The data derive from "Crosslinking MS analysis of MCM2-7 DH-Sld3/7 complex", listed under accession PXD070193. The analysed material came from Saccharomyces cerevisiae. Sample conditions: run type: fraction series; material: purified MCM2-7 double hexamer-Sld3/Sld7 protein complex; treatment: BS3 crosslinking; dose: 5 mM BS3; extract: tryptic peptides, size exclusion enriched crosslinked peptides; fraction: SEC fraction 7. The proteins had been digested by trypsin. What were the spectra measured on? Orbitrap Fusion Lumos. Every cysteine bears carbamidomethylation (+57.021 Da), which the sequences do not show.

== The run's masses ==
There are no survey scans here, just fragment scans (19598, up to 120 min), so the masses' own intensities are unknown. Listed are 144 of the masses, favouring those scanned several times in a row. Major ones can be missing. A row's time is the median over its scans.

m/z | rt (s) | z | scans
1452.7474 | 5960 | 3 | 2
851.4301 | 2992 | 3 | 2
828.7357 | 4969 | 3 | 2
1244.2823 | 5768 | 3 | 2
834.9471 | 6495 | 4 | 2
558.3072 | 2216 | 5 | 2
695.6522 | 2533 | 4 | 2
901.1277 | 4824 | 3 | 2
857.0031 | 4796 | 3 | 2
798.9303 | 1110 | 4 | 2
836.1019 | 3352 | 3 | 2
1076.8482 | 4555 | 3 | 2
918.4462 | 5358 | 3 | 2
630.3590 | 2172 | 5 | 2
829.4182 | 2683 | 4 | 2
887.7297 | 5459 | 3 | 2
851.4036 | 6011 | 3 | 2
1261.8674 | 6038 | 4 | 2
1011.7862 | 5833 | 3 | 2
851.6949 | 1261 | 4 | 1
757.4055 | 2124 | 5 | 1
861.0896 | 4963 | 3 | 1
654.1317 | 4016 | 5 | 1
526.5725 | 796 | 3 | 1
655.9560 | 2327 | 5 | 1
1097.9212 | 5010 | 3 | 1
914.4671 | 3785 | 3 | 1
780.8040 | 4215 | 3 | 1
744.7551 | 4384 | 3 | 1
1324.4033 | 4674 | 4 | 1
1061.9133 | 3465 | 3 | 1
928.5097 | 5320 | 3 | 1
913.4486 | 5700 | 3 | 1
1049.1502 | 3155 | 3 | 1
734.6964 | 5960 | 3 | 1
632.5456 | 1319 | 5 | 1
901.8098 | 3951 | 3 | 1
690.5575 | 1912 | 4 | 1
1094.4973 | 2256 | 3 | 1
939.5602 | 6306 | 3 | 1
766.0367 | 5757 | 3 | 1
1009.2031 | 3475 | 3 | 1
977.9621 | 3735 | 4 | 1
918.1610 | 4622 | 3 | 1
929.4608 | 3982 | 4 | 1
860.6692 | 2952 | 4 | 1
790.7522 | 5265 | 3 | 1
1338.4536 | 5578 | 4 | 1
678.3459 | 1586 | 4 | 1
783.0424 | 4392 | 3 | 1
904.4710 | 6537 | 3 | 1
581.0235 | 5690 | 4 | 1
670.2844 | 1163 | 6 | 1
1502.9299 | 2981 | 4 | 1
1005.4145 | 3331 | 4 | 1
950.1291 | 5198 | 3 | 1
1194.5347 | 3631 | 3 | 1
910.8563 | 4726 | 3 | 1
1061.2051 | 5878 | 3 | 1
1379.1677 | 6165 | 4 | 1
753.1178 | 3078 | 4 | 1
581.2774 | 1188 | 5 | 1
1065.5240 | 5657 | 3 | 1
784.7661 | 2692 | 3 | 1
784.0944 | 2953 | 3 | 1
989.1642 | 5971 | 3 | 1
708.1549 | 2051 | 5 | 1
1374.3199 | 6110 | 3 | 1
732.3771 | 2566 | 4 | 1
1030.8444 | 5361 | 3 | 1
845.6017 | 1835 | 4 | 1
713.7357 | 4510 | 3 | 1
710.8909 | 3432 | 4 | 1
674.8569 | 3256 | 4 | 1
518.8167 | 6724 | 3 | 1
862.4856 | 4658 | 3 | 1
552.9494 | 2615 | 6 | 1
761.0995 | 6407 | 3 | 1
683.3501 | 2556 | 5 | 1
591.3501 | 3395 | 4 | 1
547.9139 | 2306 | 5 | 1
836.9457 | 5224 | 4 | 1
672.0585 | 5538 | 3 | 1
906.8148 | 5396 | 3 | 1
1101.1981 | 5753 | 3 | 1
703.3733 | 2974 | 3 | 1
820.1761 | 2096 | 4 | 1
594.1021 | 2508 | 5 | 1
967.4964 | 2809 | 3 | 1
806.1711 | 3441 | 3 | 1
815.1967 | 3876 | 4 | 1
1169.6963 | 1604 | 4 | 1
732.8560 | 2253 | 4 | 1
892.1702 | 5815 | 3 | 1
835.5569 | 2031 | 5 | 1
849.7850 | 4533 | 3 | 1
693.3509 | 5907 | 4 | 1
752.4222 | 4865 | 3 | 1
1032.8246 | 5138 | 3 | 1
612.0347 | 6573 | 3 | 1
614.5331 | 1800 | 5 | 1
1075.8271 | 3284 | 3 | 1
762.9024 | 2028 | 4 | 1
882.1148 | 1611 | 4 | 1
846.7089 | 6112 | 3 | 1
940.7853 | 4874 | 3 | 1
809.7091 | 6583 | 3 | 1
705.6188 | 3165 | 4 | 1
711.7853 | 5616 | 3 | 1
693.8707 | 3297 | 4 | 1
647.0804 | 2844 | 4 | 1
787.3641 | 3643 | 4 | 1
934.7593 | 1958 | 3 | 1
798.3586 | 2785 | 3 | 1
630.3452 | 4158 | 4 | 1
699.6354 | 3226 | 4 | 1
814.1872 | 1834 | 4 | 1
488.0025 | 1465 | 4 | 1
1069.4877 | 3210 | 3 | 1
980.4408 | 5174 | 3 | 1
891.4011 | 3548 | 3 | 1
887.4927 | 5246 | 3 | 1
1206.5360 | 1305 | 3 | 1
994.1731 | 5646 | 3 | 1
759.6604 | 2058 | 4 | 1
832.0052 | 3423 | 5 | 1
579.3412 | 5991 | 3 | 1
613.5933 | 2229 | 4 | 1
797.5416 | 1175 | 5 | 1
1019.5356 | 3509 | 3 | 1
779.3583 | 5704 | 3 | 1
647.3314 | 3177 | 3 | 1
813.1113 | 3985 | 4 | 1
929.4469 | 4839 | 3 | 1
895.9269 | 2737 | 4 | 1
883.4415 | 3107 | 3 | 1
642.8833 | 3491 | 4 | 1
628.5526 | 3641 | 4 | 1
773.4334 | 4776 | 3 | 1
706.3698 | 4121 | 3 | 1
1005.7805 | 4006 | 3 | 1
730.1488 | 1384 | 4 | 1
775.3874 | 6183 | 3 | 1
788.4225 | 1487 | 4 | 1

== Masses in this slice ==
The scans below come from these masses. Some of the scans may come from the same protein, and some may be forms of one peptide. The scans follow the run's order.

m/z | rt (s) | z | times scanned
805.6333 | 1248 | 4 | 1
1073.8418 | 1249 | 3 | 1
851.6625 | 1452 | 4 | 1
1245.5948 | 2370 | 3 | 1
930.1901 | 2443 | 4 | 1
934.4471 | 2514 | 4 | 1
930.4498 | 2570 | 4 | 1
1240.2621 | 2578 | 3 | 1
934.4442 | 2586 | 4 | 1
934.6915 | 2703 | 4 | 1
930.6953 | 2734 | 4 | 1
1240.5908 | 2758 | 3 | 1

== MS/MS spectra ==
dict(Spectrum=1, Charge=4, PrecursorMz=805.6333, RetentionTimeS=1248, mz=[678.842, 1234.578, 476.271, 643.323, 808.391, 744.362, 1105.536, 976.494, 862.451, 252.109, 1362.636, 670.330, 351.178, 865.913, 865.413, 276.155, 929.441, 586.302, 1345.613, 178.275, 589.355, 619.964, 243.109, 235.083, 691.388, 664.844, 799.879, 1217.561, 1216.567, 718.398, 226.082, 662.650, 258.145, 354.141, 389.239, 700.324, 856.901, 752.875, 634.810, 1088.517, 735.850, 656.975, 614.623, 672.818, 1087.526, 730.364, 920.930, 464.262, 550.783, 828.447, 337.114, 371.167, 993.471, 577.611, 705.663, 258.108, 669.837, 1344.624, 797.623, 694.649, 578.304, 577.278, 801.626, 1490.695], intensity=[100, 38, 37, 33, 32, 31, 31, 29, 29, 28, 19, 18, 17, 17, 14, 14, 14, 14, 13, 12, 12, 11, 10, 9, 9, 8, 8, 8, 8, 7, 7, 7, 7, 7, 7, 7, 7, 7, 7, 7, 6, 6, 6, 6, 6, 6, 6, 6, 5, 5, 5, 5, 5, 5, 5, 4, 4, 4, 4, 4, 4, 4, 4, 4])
Ranking:
  NHVINIHTGNANAMQNQQEENGSEISIEK [confident]
From: Minichromosome maintenance protein 5 (MCM5, P29496)
Peak identities: 678.842 -> b13(2+), 1234.578 -> y11, 476.271 -> y4, 643.323 -> b12(2+), 808.391 -> b15(2+), 744.362 -> b14(2+), 1105.536 -> y10, 976.494 -> y9, 862.451 -> y8, 252.109 -> b2, 1362.636 -> y12, 670.330 -> b13-NH3(2+), 351.178 -> b3, 865.913 -> b16(2+) isotope, 865.413 -> b16(2+), 276.155 -> y2, 929.441 -> b17(2+), 586.302 -> b11(2+), 1345.613 -> y12-NH3, 589.355 -> y5, 619.964 -> b17(3+), 243.109 -> internal QN, 235.083 -> b2-NH3, 691.388 -> b6, 799.879 -> b15-NH3(2+), 1217.561 -> y11-NH3, 1216.567 -> y11-H2O, 718.398 -> y6, 662.650 -> b18(3+), 258.145 -> y2-H2O, 389.239 -> y3, 856.901 -> b16-NH3(2+), 634.810 -> b12-NH3(2+), 1088.517 -> y10-NH3, 735.850 -> b14-NH3(2+), 672.818 -> y12-H2O(2+), 1087.526 -> y10-H2O, 920.930 -> b17-NH3(2+), 464.262 -> b4, 550.783 -> b10(2+), 828.447 -> b7, 371.167 -> internal QNQ, 993.471 -> b18(2+), 577.611 -> b16(3+) isotope, 705.663 -> b19(3+), 258.108 -> internal QE, 669.837 -> b13-H2O(2+), 1344.624 -> y12-H2O, 578.304 -> b5, 577.278 -> b16(3+), 1490.695 -> y13

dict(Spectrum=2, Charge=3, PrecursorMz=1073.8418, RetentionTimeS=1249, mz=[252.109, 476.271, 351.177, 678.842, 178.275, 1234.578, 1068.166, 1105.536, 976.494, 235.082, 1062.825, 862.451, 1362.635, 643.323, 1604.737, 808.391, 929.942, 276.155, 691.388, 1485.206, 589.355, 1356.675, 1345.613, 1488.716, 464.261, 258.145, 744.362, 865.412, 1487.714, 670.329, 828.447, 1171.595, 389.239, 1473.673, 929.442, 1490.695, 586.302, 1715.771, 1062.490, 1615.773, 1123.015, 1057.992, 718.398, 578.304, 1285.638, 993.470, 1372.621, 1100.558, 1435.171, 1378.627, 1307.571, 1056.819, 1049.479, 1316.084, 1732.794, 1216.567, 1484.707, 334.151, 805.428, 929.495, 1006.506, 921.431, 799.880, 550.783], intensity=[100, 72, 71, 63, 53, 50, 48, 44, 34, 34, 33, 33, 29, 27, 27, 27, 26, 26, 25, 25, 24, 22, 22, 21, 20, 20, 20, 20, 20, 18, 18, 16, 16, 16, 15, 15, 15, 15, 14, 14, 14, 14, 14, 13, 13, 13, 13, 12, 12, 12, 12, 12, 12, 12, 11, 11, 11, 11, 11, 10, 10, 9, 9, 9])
Same neutral mass as scan 1, in a different charge state and at about the same time. The peaks in common include scan 1's y5, y6, y8, y9, y10, y11, y12 and y13.
Ranking:
  NHVINIHTGNANAMQNQQEENGSEISIEK [confident]
From: Minichromosome maintenance protein 5 (MCM5, P29496)
Peak identities: 252.109 -> b2, 476.271 -> y4, 351.177 -> b3, 678.842 -> b13(2+), 1234.578 -> y11, 1068.166 -> precursor-NH3(3+), 1105.536 -> y10, 976.494 -> y9, 235.082 -> b2-NH3, 862.451 -> y8, 1362.635 -> y12, 643.323 -> b12(2+), 1604.737 -> y14, 808.391 -> b15(2+), 929.942 -> b17(2+) isotope, 276.155 -> y2, 691.388 -> b6, 1485.206 -> y27(2+) isotope, 589.355 -> y5, 1356.675 -> b13, 1345.613 -> y12-NH3, 1488.716 -> b14 isotope, 464.261 -> b4, 258.145 -> y2-H2O, 744.362 -> b14(2+), 865.412 -> b16(2+), 1487.714 -> b14, 670.329 -> b13-NH3(2+), 828.447 -> b7, 1171.595 -> b11, 389.239 -> y3, 1473.673 -> y13-NH3, 929.442 -> b17(2+), 1490.695 -> y13, 586.302 -> b11(2+), 1715.771 -> y15-NH3, 1615.773 -> b15, 1057.992 -> b19(2+), 718.398 -> y6, 578.304 -> b5, 1285.638 -> b12, 993.470 -> b18(2+), 1372.621 -> b25(2+), 1100.558 -> b10, 1435.171 -> y26(2+), 1378.627 -> y25(2+), 1307.571 -> b24-NH3(2+), 1049.479 -> b19-NH3(2+), 1316.084 -> b24(2+), 1732.794 -> y15, 1216.567 -> y11-H2O, 1484.707 -> y27(2+), 334.151 -> b3-NH3, 805.428 -> y7, 929.495 -> b8, 799.880 -> b15-NH3(2+), 550.783 -> b10(2+)

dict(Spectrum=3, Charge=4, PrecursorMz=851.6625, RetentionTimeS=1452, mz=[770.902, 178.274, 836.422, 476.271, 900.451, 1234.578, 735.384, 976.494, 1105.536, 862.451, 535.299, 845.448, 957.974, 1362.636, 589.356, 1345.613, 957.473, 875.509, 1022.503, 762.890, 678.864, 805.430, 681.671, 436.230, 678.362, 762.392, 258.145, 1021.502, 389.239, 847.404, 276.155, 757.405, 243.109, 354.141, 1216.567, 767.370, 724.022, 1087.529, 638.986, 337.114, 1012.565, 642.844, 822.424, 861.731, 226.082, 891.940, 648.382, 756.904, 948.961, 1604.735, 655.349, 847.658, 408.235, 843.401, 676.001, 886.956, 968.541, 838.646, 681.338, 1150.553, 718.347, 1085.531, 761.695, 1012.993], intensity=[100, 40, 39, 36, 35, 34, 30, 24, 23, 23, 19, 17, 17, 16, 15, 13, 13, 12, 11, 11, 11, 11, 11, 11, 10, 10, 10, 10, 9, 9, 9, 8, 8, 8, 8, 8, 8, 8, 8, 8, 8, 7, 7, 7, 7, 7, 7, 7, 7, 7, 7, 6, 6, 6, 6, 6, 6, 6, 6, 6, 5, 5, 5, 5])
Compared with scan 1, the neutral mass is about 184.12 Da heavier. Recurring here: scan 1's y3, y4, y5, y8, y9, y10, y11 and y12. Shifted by that mass: that scan's b2 to 436.230 (b4 here), b3 to 535.299 (b5 here), b4 to 648.382 (b6 here), b6 to 875.509 (b8 here), b7 to 1012.565 (b9 here).
Ranking:
  IANHVINIHTGNANAMQNQQEENGSEISIEK [confident]
From: Minichromosome maintenance protein 5 (MCM5, P29496)
Peak identities: 770.902 -> b15(2+), 836.422 -> b16(2+), 476.271 -> y4, 900.451 -> b17(2+), 1234.578 -> y11, 735.384 -> b14(2+), 976.494 -> y9, 1105.536 -> y10, 862.451 -> y8, 535.299 -> b5, 957.974 -> b18(2+) isotope, 1362.636 -> y12, 589.356 -> y5, 1345.613 -> y12-NH3, 957.473 -> b18(2+), 875.509 -> b8, 762.890 -> b15-NH3(2+) isotope, 678.864 -> b13(2+) isotope, 805.430 -> y7, 681.671 -> b19(3+) isotope, 436.230 -> b4, 678.362 -> b13(2+), 762.392 -> b15-NH3(2+), 258.145 -> y2-H2O, 1021.502 -> b19(2+), 389.239 -> y3, 847.404 -> precursor-NH3(4+), 276.155 -> y2, 243.109 -> internal QN, 1216.567 -> y11-H2O, 724.022 -> b20(3+), 1087.529 -> y10-H2O, 1012.565 -> b9, 642.844 -> b12(2+), 891.940 -> b17-NH3(2+), 648.382 -> b6, 948.961 -> b18-NH3(2+), 1604.735 -> y14, 847.658 -> precursor-NH3(4+) isotope, 408.235 -> a4, 681.338 -> b19(3+), 1085.531 -> b20(2+), 1012.993 -> b19-NH3(2+)

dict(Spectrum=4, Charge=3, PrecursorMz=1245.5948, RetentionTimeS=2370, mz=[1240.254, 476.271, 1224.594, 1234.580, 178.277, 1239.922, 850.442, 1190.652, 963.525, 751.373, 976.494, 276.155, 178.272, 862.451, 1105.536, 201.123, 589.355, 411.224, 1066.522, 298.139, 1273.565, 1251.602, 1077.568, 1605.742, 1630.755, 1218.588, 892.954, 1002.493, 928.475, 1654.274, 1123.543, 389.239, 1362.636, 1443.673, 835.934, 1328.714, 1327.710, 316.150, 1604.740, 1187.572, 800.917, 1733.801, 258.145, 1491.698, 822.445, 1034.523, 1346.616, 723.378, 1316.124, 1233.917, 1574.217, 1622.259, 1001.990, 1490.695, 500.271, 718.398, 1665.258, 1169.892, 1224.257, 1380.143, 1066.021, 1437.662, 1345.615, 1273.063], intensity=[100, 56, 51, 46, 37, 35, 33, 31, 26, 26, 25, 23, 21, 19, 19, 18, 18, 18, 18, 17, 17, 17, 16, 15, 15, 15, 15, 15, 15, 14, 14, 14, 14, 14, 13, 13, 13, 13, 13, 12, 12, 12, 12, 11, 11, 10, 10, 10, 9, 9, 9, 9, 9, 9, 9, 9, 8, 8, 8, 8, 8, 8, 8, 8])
Compared with scan 3, this peptide measures about 331.14 Da heavier. The peaks in common include that scan's y4, y5, y8, y9, y10, y11, y12 and y14. Shifted by that mass, divided by the ion's charge: that scan's b16(2+) to 1001.990 (b19(2+) here), b17(2+) to 1066.021 (b20(2+) here).
Ranking:
  DISIANHVINIHTGNANAM[Oxidation]QNQQEENGSEISIEK [confident]
From: Minichromosome maintenance protein 5 (MCM5, P29496)
Peak identities: 1240.254 -> precursor-NH3(3+) isotope, 476.271 -> y4, 1234.580 -> y11, 1239.922 -> precursor-NH3(3+), 850.442 -> b8, 1190.652 -> b11, 963.525 -> b9, 751.373 -> b7, 976.494 -> y9, 276.155 -> y2, 862.451 -> y8, 1105.536 -> y10, 201.123 -> a2, 589.355 -> y5, 411.224 -> b4-H2O, 1066.522 -> b20(2+) isotope, 298.139 -> b3-H2O, 1273.565 -> y23(2+) isotope, 1077.568 -> b10, 1605.742 -> y14 isotope, 892.954 -> b17(2+), 1002.493 -> b19(2+) isotope, 928.475 -> b18(2+), 389.239 -> y3, 1362.636 -> y12, 835.934 -> b16(2+), 1328.714 -> b12 isotope, 1327.710 -> b12, 316.150 -> b3, 1604.740 -> y14, 258.145 -> y2-H2O, 1491.698 -> y13 isotope, 822.445 -> a8, 1346.616 -> y12-NH3 isotope, 723.378 -> a7, 1001.990 -> b19(2+), 1490.695 -> y13, 500.271 -> b5, 718.398 -> y6, 1665.258 -> b31-NH3(2+), 1224.257 -> precursor-CH4SO(3+), 1380.143 -> b25(2+), 1066.021 -> b20(2+), 1345.615 -> y12-NH3, 1273.063 -> y23(2+)

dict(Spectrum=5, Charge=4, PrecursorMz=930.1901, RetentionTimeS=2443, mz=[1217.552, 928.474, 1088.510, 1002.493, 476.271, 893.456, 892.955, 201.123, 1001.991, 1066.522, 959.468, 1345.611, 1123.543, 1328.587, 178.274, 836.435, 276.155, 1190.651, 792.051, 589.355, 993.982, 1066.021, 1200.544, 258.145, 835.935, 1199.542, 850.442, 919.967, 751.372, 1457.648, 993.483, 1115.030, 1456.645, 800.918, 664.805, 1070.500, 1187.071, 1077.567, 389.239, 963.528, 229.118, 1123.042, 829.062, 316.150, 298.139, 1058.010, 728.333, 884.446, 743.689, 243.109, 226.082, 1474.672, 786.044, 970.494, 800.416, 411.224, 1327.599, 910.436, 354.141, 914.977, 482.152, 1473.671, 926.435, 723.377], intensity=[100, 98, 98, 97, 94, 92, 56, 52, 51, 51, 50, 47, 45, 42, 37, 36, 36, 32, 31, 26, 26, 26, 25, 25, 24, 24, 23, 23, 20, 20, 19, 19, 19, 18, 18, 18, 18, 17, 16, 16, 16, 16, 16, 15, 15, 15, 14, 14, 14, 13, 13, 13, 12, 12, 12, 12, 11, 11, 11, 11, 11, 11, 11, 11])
Against scan 4, this peptide measures about 17.03 Da lighter. Recurring here: that scan's b17(2+), b18(2+), b19(2+), b20(2+), y2, y3, y4 and y5. Moved by the same mass: scan 4's y9 to 959.468, y10 to 1088.510, y11 to 1217.552, y12 to 1345.611, y13 to 1473.671.
Ranking:
  DISIANHVINIHTGNANAM[Oxidation]QNQQEEN[Ammonia-loss]GSEISIEK [leaning]
From: Minichromosome maintenance protein 5 (MCM5, P29496), if the peptide is right
Peak identities: 1217.552 -> y11, 928.474 -> b18(2+), 1088.510 -> y10, 1002.493 -> b19(2+) isotope, 476.271 -> y4, 893.456 -> b17(2+) isotope, 892.955 -> b17(2+), 201.123 -> a2, 1001.991 -> b19(2+), 1066.522 -> b20(2+) isotope, 959.468 -> y9, 1345.611 -> y12, 1328.587 -> y12-NH3, 836.435 -> b16(2+) isotope, 276.155 -> y2, 1190.651 -> b11, 589.355 -> y5, 993.982 -> b19-NH3(2+) isotope, 1066.021 -> b20(2+), 1200.544 -> y11-H2O isotope, 258.145 -> y2-H2O, 835.935 -> b16(2+), 1199.542 -> y11-H2O, 850.442 -> b8, 919.967 -> b18-NH3(2+), 751.372 -> b7, 1457.648 -> y13-NH3 isotope, 993.483 -> b19-NH3(2+), 1456.645 -> y13-NH3, 800.918 -> b15(2+) isotope, 1070.500 -> y10-H2O, 1187.071 -> b22(2+), 1077.567 -> b10, 389.239 -> y3, 963.528 -> b9, 229.118 -> b2, 1123.042 -> b21(2+), 316.150 -> b3, 298.139 -> b3-H2O, 728.333 -> y13-H2O(2+), 884.446 -> b17-NH3(2+), 243.109 -> internal QN, 1474.672 -> y13 isotope, 800.416 -> b15(2+), 411.224 -> b4-H2O, 1327.599 -> y12-H2O, 1473.671 -> y13, 723.377 -> a7

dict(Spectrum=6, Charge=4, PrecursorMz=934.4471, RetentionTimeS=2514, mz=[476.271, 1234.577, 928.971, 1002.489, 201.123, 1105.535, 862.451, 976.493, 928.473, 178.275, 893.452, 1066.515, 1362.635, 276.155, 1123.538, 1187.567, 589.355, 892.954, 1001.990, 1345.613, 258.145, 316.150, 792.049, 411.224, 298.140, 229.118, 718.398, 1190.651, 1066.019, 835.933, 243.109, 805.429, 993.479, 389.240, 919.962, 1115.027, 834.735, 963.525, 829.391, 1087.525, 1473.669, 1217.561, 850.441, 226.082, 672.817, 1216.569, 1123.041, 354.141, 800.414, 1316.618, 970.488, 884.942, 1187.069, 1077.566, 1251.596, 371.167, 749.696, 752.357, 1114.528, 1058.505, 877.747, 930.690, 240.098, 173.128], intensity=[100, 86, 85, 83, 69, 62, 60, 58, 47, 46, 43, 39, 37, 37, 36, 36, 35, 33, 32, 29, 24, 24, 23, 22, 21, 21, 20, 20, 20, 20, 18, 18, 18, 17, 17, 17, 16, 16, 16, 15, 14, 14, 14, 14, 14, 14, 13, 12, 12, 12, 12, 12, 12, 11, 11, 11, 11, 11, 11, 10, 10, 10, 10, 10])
The same neutral mass as scan 4, in a different charge state, but 2 min later. The peaks in common include scan 4's y4, y5, y6, y8, y9, y10, y11 and y12.
Ranking:
  DISIANHVINIHTGNANAM[Oxidation]QNQQEENGSEISIEK [confident]
From: Minichromosome maintenance protein 5 (MCM5, P29496)
Peak identities: 476.271 -> y4, 1234.577 -> y11, 928.971 -> b18(2+) isotope, 201.123 -> a2, 1105.535 -> y10, 862.451 -> y8, 976.493 -> y9, 928.473 -> b18(2+), 893.452 -> b17(2+) isotope, 1066.515 -> b20(2+) isotope, 1362.635 -> y12, 276.155 -> y2, 589.355 -> y5, 892.954 -> b17(2+), 1001.990 -> b19(2+), 1345.613 -> y12-NH3, 258.145 -> y2-H2O, 316.150 -> b3, 411.224 -> b4-H2O, 298.140 -> b3-H2O, 229.118 -> b2, 718.398 -> y6, 1190.651 -> b11, 1066.019 -> b20(2+), 835.933 -> b16(2+), 243.109 -> internal QN, 805.429 -> y7, 993.479 -> b19-NH3(2+), 389.240 -> y3, 919.962 -> b18-NH3(2+), 1115.027 -> b21-NH3(2+) isotope, 963.525 -> b9, 1087.525 -> y10-H2O, 1473.669 -> y13-NH3, 1217.561 -> y11-NH3, 850.441 -> b8, 672.817 -> y12-H2O(2+), 1216.569 -> y11-H2O, 1123.041 -> b21(2+), 800.414 -> b15(2+), 1187.069 -> b22(2+), 1077.566 -> b10, 371.167 -> internal QNQ, 1114.528 -> b21-NH3(2+)

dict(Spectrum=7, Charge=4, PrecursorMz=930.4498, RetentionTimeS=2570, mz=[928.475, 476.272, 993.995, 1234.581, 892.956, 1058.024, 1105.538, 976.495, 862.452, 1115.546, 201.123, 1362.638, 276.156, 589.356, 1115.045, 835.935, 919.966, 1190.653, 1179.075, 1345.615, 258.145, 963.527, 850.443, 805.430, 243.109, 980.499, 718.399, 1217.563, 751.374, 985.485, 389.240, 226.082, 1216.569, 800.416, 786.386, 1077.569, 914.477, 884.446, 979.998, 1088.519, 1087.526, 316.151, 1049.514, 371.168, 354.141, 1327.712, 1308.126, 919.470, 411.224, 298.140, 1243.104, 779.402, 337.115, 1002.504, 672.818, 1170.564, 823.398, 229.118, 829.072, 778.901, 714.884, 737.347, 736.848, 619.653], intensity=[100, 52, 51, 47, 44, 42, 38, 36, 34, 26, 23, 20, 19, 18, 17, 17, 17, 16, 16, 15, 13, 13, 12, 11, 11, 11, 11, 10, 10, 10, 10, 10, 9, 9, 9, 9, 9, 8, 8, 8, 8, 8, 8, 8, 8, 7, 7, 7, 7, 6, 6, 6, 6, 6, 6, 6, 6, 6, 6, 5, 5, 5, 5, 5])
Against scan 6, this peptide measures about 15.99 Da lighter. Shared peaks include that scan's y5, y6, y7, y8, y9, y10, y11 and y12. Moved by the same mass, divided by the ion's charge: that scan's b19(2+) to 993.995, b20(2+) to 1058.024, b21(2+) to 1115.045, b22(2+) to 1179.075.
Ranking:
  DISIANHVINIHTGNANAMQNQQEENGSEISIEK [confident]
From: Minichromosome maintenance protein 5 (MCM5, P29496)
Peak identities: 928.475 -> b18(2+), 476.272 -> y4, 993.995 -> b19(2+), 1234.581 -> y11, 892.956 -> b17(2+), 1058.024 -> b20(2+), 1105.538 -> y10, 976.495 -> y9, 862.452 -> y8, 1115.546 -> b21(2+) isotope, 201.123 -> a2, 1362.638 -> y12, 276.156 -> y2, 589.356 -> y5, 1115.045 -> b21(2+), 835.935 -> b16(2+), 919.966 -> b18-NH3(2+), 1190.653 -> b11, 1179.075 -> b22(2+), 1345.615 -> y12-NH3, 258.145 -> y2-H2O, 963.527 -> b9, 850.443 -> b8, 805.430 -> y7, 243.109 -> internal QN, 718.399 -> y6, 1217.563 -> y11-NH3, 751.374 -> b7, 985.485 -> b19-NH3(2+), 389.240 -> y3, 1216.569 -> y11-H2O, 800.416 -> b15(2+), 786.386 -> b22(3+), 1077.569 -> b10, 884.446 -> b17-NH3(2+), 1088.519 -> y10-NH3, 1087.526 -> y10-H2O, 316.151 -> b3, 1049.514 -> b20-NH3(2+), 371.168 -> internal QNQ, 1327.712 -> b12, 919.470 -> b18-H2O(2+), 411.224 -> b4-H2O, 298.140 -> b3-H2O, 1243.104 -> b23(2+), 672.818 -> y12-H2O(2+), 1170.564 -> b22-NH3(2+), 229.118 -> b2, 829.072 -> b23(3+), 714.884 -> b13(2+), 737.347 -> y13-H2O(2+) isotope, 736.848 -> y13-H2O(2+)

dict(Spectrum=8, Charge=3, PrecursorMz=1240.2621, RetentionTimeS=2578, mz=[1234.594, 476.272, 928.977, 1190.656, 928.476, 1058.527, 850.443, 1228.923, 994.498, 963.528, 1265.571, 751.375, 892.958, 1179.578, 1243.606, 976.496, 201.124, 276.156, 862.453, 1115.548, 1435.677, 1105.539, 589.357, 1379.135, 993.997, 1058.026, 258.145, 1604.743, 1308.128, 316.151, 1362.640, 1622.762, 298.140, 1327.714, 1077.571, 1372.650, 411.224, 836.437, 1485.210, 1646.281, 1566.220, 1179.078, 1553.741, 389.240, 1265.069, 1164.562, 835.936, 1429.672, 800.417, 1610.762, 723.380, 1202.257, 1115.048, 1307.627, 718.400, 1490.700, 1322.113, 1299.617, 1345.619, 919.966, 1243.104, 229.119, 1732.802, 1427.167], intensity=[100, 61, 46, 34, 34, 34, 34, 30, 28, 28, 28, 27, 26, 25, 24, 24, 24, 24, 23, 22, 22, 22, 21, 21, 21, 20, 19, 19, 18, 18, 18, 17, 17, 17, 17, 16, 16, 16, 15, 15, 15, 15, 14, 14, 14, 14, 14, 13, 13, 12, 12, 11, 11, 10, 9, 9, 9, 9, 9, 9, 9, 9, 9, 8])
Same neutral mass as scan 7, in a different charge state and at about the same time. Shared peaks include scan 7's y4, y5, y6, y8, y9, y10, y11 and y12.
Ranking:
  DISIANHVINIHTGNANAMQNQQEENGSEISIEK [confident]
From: Minichromosome maintenance protein 5 (MCM5, P29496)
Peak identities: 1234.594 -> y11, 476.272 -> y4, 928.977 -> b18(2+) isotope, 1190.656 -> b11, 928.476 -> b18(2+), 1058.527 -> b20(2+) isotope, 850.443 -> b8, 994.498 -> b19(2+) isotope, 963.528 -> b9, 1265.571 -> y23(2+) isotope, 751.375 -> b7, 892.958 -> b17(2+), 1179.578 -> b22(2+) isotope, 1243.606 -> b23(2+) isotope, 976.496 -> y9, 201.124 -> a2, 276.156 -> y2, 862.453 -> y8, 1115.548 -> b21(2+) isotope, 1105.539 -> y10, 589.357 -> y5, 993.997 -> b19(2+), 1058.026 -> b20(2+), 258.145 -> y2-H2O, 1604.743 -> y14, 1308.128 -> b24(2+) isotope, 316.151 -> b3, 1362.640 -> y12, 298.140 -> b3-H2O, 1327.714 -> b12, 1077.571 -> b10, 411.224 -> b4-H2O, 836.437 -> b16(2+) isotope, 1179.078 -> b22(2+), 389.240 -> y3, 1265.069 -> y23(2+), 835.936 -> b16(2+), 800.417 -> b15(2+), 723.380 -> a7, 1115.048 -> b21(2+), 1307.627 -> b24(2+), 718.400 -> y6, 1490.700 -> y13, 1345.619 -> y12-NH3, 919.966 -> b18-NH3(2+), 1243.104 -> b23(2+), 229.119 -> b2, 1732.802 -> y15

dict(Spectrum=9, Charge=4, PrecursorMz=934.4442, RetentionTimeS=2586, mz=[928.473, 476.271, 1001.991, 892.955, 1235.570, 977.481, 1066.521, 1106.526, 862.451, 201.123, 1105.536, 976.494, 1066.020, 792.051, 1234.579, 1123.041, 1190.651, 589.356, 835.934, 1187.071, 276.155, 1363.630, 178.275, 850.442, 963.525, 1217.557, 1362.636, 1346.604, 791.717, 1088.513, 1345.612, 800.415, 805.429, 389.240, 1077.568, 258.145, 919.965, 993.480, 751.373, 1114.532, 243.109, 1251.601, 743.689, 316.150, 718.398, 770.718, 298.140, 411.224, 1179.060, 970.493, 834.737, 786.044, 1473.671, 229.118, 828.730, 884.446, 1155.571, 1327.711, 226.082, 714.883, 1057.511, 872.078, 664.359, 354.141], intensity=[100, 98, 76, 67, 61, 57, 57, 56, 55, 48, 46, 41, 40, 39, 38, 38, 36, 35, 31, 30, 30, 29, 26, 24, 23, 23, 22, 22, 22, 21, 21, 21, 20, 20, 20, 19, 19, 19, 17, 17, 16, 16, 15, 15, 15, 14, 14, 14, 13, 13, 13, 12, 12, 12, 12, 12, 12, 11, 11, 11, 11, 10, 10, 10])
Same precursor as scan 6. Recurring here: that scan's y5, y6, y7, y8, y9, y10, y11 and y12.
Ranking:
  DISIANHVINIHTGNANAM[Oxidation]QNQQEENGSEISIEK [confident]
From: Minichromosome maintenance protein 5 (MCM5, P29496)
Peak identities: 928.473 -> b18(2+), 476.271 -> y4, 1001.991 -> b19(2+), 892.955 -> b17(2+), 1066.521 -> b20(2+) isotope, 862.451 -> y8, 201.123 -> a2, 1105.536 -> y10, 976.494 -> y9, 1066.020 -> b20(2+), 792.051 -> b22(3+) isotope, 1234.579 -> y11, 1123.041 -> b21(2+), 1190.651 -> b11, 589.356 -> y5, 835.934 -> b16(2+), 1187.071 -> b22(2+), 276.155 -> y2, 1363.630 -> y12 isotope, 850.442 -> b8, 963.525 -> b9, 1217.557 -> y11-NH3, 1362.636 -> y12, 791.717 -> b22(3+), 1088.513 -> y10-NH3, 1345.612 -> y12-NH3, 800.415 -> b15(2+), 805.429 -> y7, 389.240 -> y3, 1077.568 -> b10, 258.145 -> y2-H2O, 919.965 -> b18-NH3(2+), 993.480 -> b19-NH3(2+), 751.373 -> b7, 1114.532 -> b21-NH3(2+), 243.109 -> internal QN, 316.150 -> b3, 718.398 -> y6, 298.140 -> b3-H2O, 411.224 -> b4-H2O, 1473.671 -> y13-NH3, 229.118 -> b2, 884.446 -> b17-NH3(2+), 1327.711 -> b12, 714.883 -> b13(2+), 1057.511 -> b20-NH3(2+), 664.359 -> b12(2+)

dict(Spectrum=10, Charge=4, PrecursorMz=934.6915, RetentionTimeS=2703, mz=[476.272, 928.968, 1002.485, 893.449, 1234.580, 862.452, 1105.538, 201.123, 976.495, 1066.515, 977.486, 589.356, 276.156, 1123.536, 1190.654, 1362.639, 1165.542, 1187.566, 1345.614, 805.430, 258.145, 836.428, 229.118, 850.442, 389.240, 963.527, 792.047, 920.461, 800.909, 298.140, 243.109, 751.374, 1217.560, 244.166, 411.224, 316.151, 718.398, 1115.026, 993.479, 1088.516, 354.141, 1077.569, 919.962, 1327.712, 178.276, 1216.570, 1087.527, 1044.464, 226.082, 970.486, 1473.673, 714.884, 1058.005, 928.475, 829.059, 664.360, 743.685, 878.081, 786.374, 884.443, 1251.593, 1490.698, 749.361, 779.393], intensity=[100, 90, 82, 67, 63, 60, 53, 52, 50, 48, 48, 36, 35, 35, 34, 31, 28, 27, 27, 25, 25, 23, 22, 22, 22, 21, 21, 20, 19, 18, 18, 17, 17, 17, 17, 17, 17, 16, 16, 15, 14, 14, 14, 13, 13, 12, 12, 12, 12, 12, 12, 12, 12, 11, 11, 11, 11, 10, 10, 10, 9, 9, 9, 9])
Against scan 4, this peptide measures about 0.97 Da heavier. The peaks in common include scan 4's y5, y6, y8, y9, y10, y11, y12 and y13. Shifted by that mass, divided by the ion's charge: scan 4's b16(2+) to 836.428, b17(2+) to 893.449, b18(2+) to 928.968, b19(2+) to 1002.485, b20(2+) to 1066.515.
Ranking:
  DISIANHVINIHTGN[Deamidated]ANAM[Oxidation]QNQQEENGSEISIEK [fairly confident]
From: Minichromosome maintenance protein 5 (MCM5, P29496)
Peak identities: 476.272 -> y4, 928.968 -> b18(2+), 1002.485 -> b19(2+), 893.449 -> b17(2+), 1234.580 -> y11, 862.452 -> y8, 1105.538 -> y10, 201.123 -> a2, 976.495 -> y9, 1066.515 -> b20(2+), 589.356 -> y5, 276.156 -> y2, 1123.536 -> b21(2+), 1190.654 -> b11, 1362.639 -> y12, 1187.566 -> b22(2+), 1345.614 -> y12-NH3, 805.430 -> y7, 258.145 -> y2-H2O, 836.428 -> b16(2+), 229.118 -> b2, 850.442 -> b8, 389.240 -> y3, 963.527 -> b9, 792.047 -> b22(3+), 920.461 -> b18-NH3(2+), 800.909 -> b15(2+), 298.140 -> b3-H2O, 243.109 -> internal QN, 751.374 -> b7, 1217.560 -> y11-NH3, 411.224 -> b4-H2O, 316.151 -> b3, 718.398 -> y6, 1115.026 -> b21-NH3(2+), 993.479 -> b19-H2O(2+), 1088.516 -> y10-NH3, 1077.569 -> b10, 919.962 -> b18-H2O(2+), 1327.712 -> b12, 1216.570 -> y11-H2O, 1087.527 -> y10-H2O, 1473.673 -> y13-NH3, 714.884 -> b13(2+), 1058.005 -> b20-NH3(2+), 664.360 -> b12(2+), 884.443 -> b17-H2O(2+), 1251.593 -> b23(2+), 1490.698 -> y13, 749.361 -> b21(3+)

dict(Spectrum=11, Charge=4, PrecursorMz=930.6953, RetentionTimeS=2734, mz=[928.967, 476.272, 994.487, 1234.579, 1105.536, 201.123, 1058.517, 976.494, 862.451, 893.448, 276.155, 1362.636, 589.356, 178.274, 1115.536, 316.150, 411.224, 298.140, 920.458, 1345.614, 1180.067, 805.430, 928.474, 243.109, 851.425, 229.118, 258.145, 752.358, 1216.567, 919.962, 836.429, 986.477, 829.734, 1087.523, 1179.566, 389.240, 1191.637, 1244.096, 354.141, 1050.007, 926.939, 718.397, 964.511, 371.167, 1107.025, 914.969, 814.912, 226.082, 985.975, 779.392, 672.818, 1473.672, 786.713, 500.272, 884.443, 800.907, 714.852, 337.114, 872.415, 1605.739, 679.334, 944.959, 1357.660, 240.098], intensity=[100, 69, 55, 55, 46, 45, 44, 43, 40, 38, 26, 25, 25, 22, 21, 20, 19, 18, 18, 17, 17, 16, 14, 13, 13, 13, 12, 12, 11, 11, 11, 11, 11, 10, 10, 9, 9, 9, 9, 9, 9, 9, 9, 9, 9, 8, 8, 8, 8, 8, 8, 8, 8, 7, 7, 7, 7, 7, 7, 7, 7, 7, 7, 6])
Relative to scan 7, this peptide measures about 0.98 Da heavier. The peaks in common include scan 7's y5, y6, y7, y8, y9, y10, y11 and y12. Shifted by that mass, divided by the ion's charge: scan 7's b7 to 752.358, b8 to 851.425, b9 to 964.511, b11 to 1191.637, b15(2+) to 800.907.
Ranking:
  DISIAN[Deamidated]HVINIHTGNANAMQNQQEENGSEISIEK [fairly confident]
From: Minichromosome maintenance protein 5 (MCM5, P29496)
Peak identities: 928.967 -> b18(2+), 476.272 -> y4, 994.487 -> b19(2+), 1234.579 -> y11, 1105.536 -> y10, 201.123 -> a2, 1058.517 -> b20(2+), 976.494 -> y9, 862.451 -> y8, 893.448 -> b17(2+), 276.155 -> y2, 1362.636 -> y12, 589.356 -> y5, 1115.536 -> b21(2+), 316.150 -> b3, 411.224 -> b4-H2O, 298.140 -> b3-H2O, 920.458 -> b18-NH3(2+), 1345.614 -> y12-NH3, 1180.067 -> b22(2+) isotope, 805.430 -> y7, 243.109 -> internal QN, 851.425 -> b8, 229.118 -> b2, 258.145 -> y2-H2O, 752.358 -> b7, 1216.567 -> y11-H2O, 919.962 -> b18-H2O(2+), 836.429 -> b16(2+), 986.477 -> b19-NH3(2+) isotope, 1087.523 -> y10-H2O, 1179.566 -> b22(2+), 389.240 -> y3, 1191.637 -> b11, 1050.007 -> b20-NH3(2+), 718.397 -> y6, 964.511 -> b9, 371.167 -> internal QNQ, 1107.025 -> b21-NH3(2+), 985.975 -> b19-NH3(2+), 672.818 -> y12-H2O(2+), 1473.672 -> y13-NH3, 786.713 -> b22(3+), 500.272 -> b5, 884.443 -> b17-H2O(2+), 800.907 -> b15(2+), 872.415 -> b24(3+)

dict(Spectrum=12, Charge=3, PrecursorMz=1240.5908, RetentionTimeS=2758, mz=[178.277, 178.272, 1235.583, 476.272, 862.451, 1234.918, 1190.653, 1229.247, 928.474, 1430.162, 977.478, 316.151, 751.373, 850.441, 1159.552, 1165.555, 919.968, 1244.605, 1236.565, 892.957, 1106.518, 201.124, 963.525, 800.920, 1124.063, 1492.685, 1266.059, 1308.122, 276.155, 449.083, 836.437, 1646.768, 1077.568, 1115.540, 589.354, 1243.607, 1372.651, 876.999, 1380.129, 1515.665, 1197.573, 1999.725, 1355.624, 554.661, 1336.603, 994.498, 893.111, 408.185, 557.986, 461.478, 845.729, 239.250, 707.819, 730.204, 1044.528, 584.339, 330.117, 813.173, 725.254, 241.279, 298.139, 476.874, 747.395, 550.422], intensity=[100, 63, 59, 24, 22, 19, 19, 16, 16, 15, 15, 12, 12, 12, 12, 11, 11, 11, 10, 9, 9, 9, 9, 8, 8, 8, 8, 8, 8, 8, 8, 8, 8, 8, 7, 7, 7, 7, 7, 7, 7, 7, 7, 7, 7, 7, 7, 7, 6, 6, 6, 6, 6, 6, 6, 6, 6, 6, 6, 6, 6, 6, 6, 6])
The same neutral mass as scan 11, at another charge and at about the same time. A modification may sit on another residue here, which would move the fragments between the two sites. Recurring here: that scan's b3, y2, y4, y5 and y8.
Ranking:
  DISIANHVINIHTGNANAMQNQQEEN[Deamidated]GSEISIEK [fairly confident]
From: Minichromosome maintenance protein 5 (MCM5, P29496)
Peak identities: 476.272 -> y4, 862.451 -> y8, 1234.918 -> precursor-NH3(3+), 1190.653 -> b11, 928.474 -> b18(2+), 977.478 -> y9, 316.151 -> b3, 751.373 -> b7, 850.441 -> b8, 919.968 -> b18-NH3(2+), 892.957 -> b17(2+), 1106.518 -> y10, 201.124 -> a2, 963.525 -> b9, 1492.685 -> b28-H2O(2+), 276.155 -> y2, 1077.568 -> b10, 589.354 -> y5, 298.139 -> b3-H2O

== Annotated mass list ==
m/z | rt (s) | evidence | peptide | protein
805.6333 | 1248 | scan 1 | NHVINIHTGNANAMQNQQEENGSEISIEK | MCM5
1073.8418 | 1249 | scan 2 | NHVINIHTGNANAMQNQQEENGSEISIEK | MCM5
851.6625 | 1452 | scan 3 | IANHVINIHTGNANAMQNQQEENGSEISIEK | MCM5
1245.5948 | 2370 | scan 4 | DISIANHVINIHTGNANAM[Oxidation]QNQQEENGSEISIEK | MCM5
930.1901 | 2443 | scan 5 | DISIANHVINIHTGNANAM[Oxidation]QNQQEEN[Ammonia-loss]GSEISIEK (uncertain) | MCM5, if the peptide is right
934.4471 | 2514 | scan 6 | DISIANHVINIHTGNANAM[Oxidation]QNQQEENGSEISIEK | MCM5
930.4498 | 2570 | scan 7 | DISIANHVINIHTGNANAMQNQQEENGSEISIEK | MCM5
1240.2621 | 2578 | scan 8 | DISIANHVINIHTGNANAMQNQQEENGSEISIEK | MCM5
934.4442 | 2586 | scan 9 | DISIANHVINIHTGNANAM[Oxidation]QNQQEENGSEISIEK | MCM5
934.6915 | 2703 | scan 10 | DISIANHVINIHTGN[Deamidated]ANAM[Oxidation]QNQQEENGSEISIEK | MCM5
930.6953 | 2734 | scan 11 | DISIAN[Deamidated]HVINIHTGNANAMQNQQEENGSEISIEK | MCM5
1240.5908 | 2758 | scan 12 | DISIANHVINIHTGNANAMQNQQEEN[Deamidated]GSEISIEK | MCM5

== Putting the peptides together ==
- Scans 1, 2, 3, 4, 6, 7, 8, 9, 10, 11 and 12: 3 peptides of Minichromosome maintenance protein 5 (MCM5, P29496). These scans cover residues 565-598 of its 775 residues. Scan 5 may belong here too.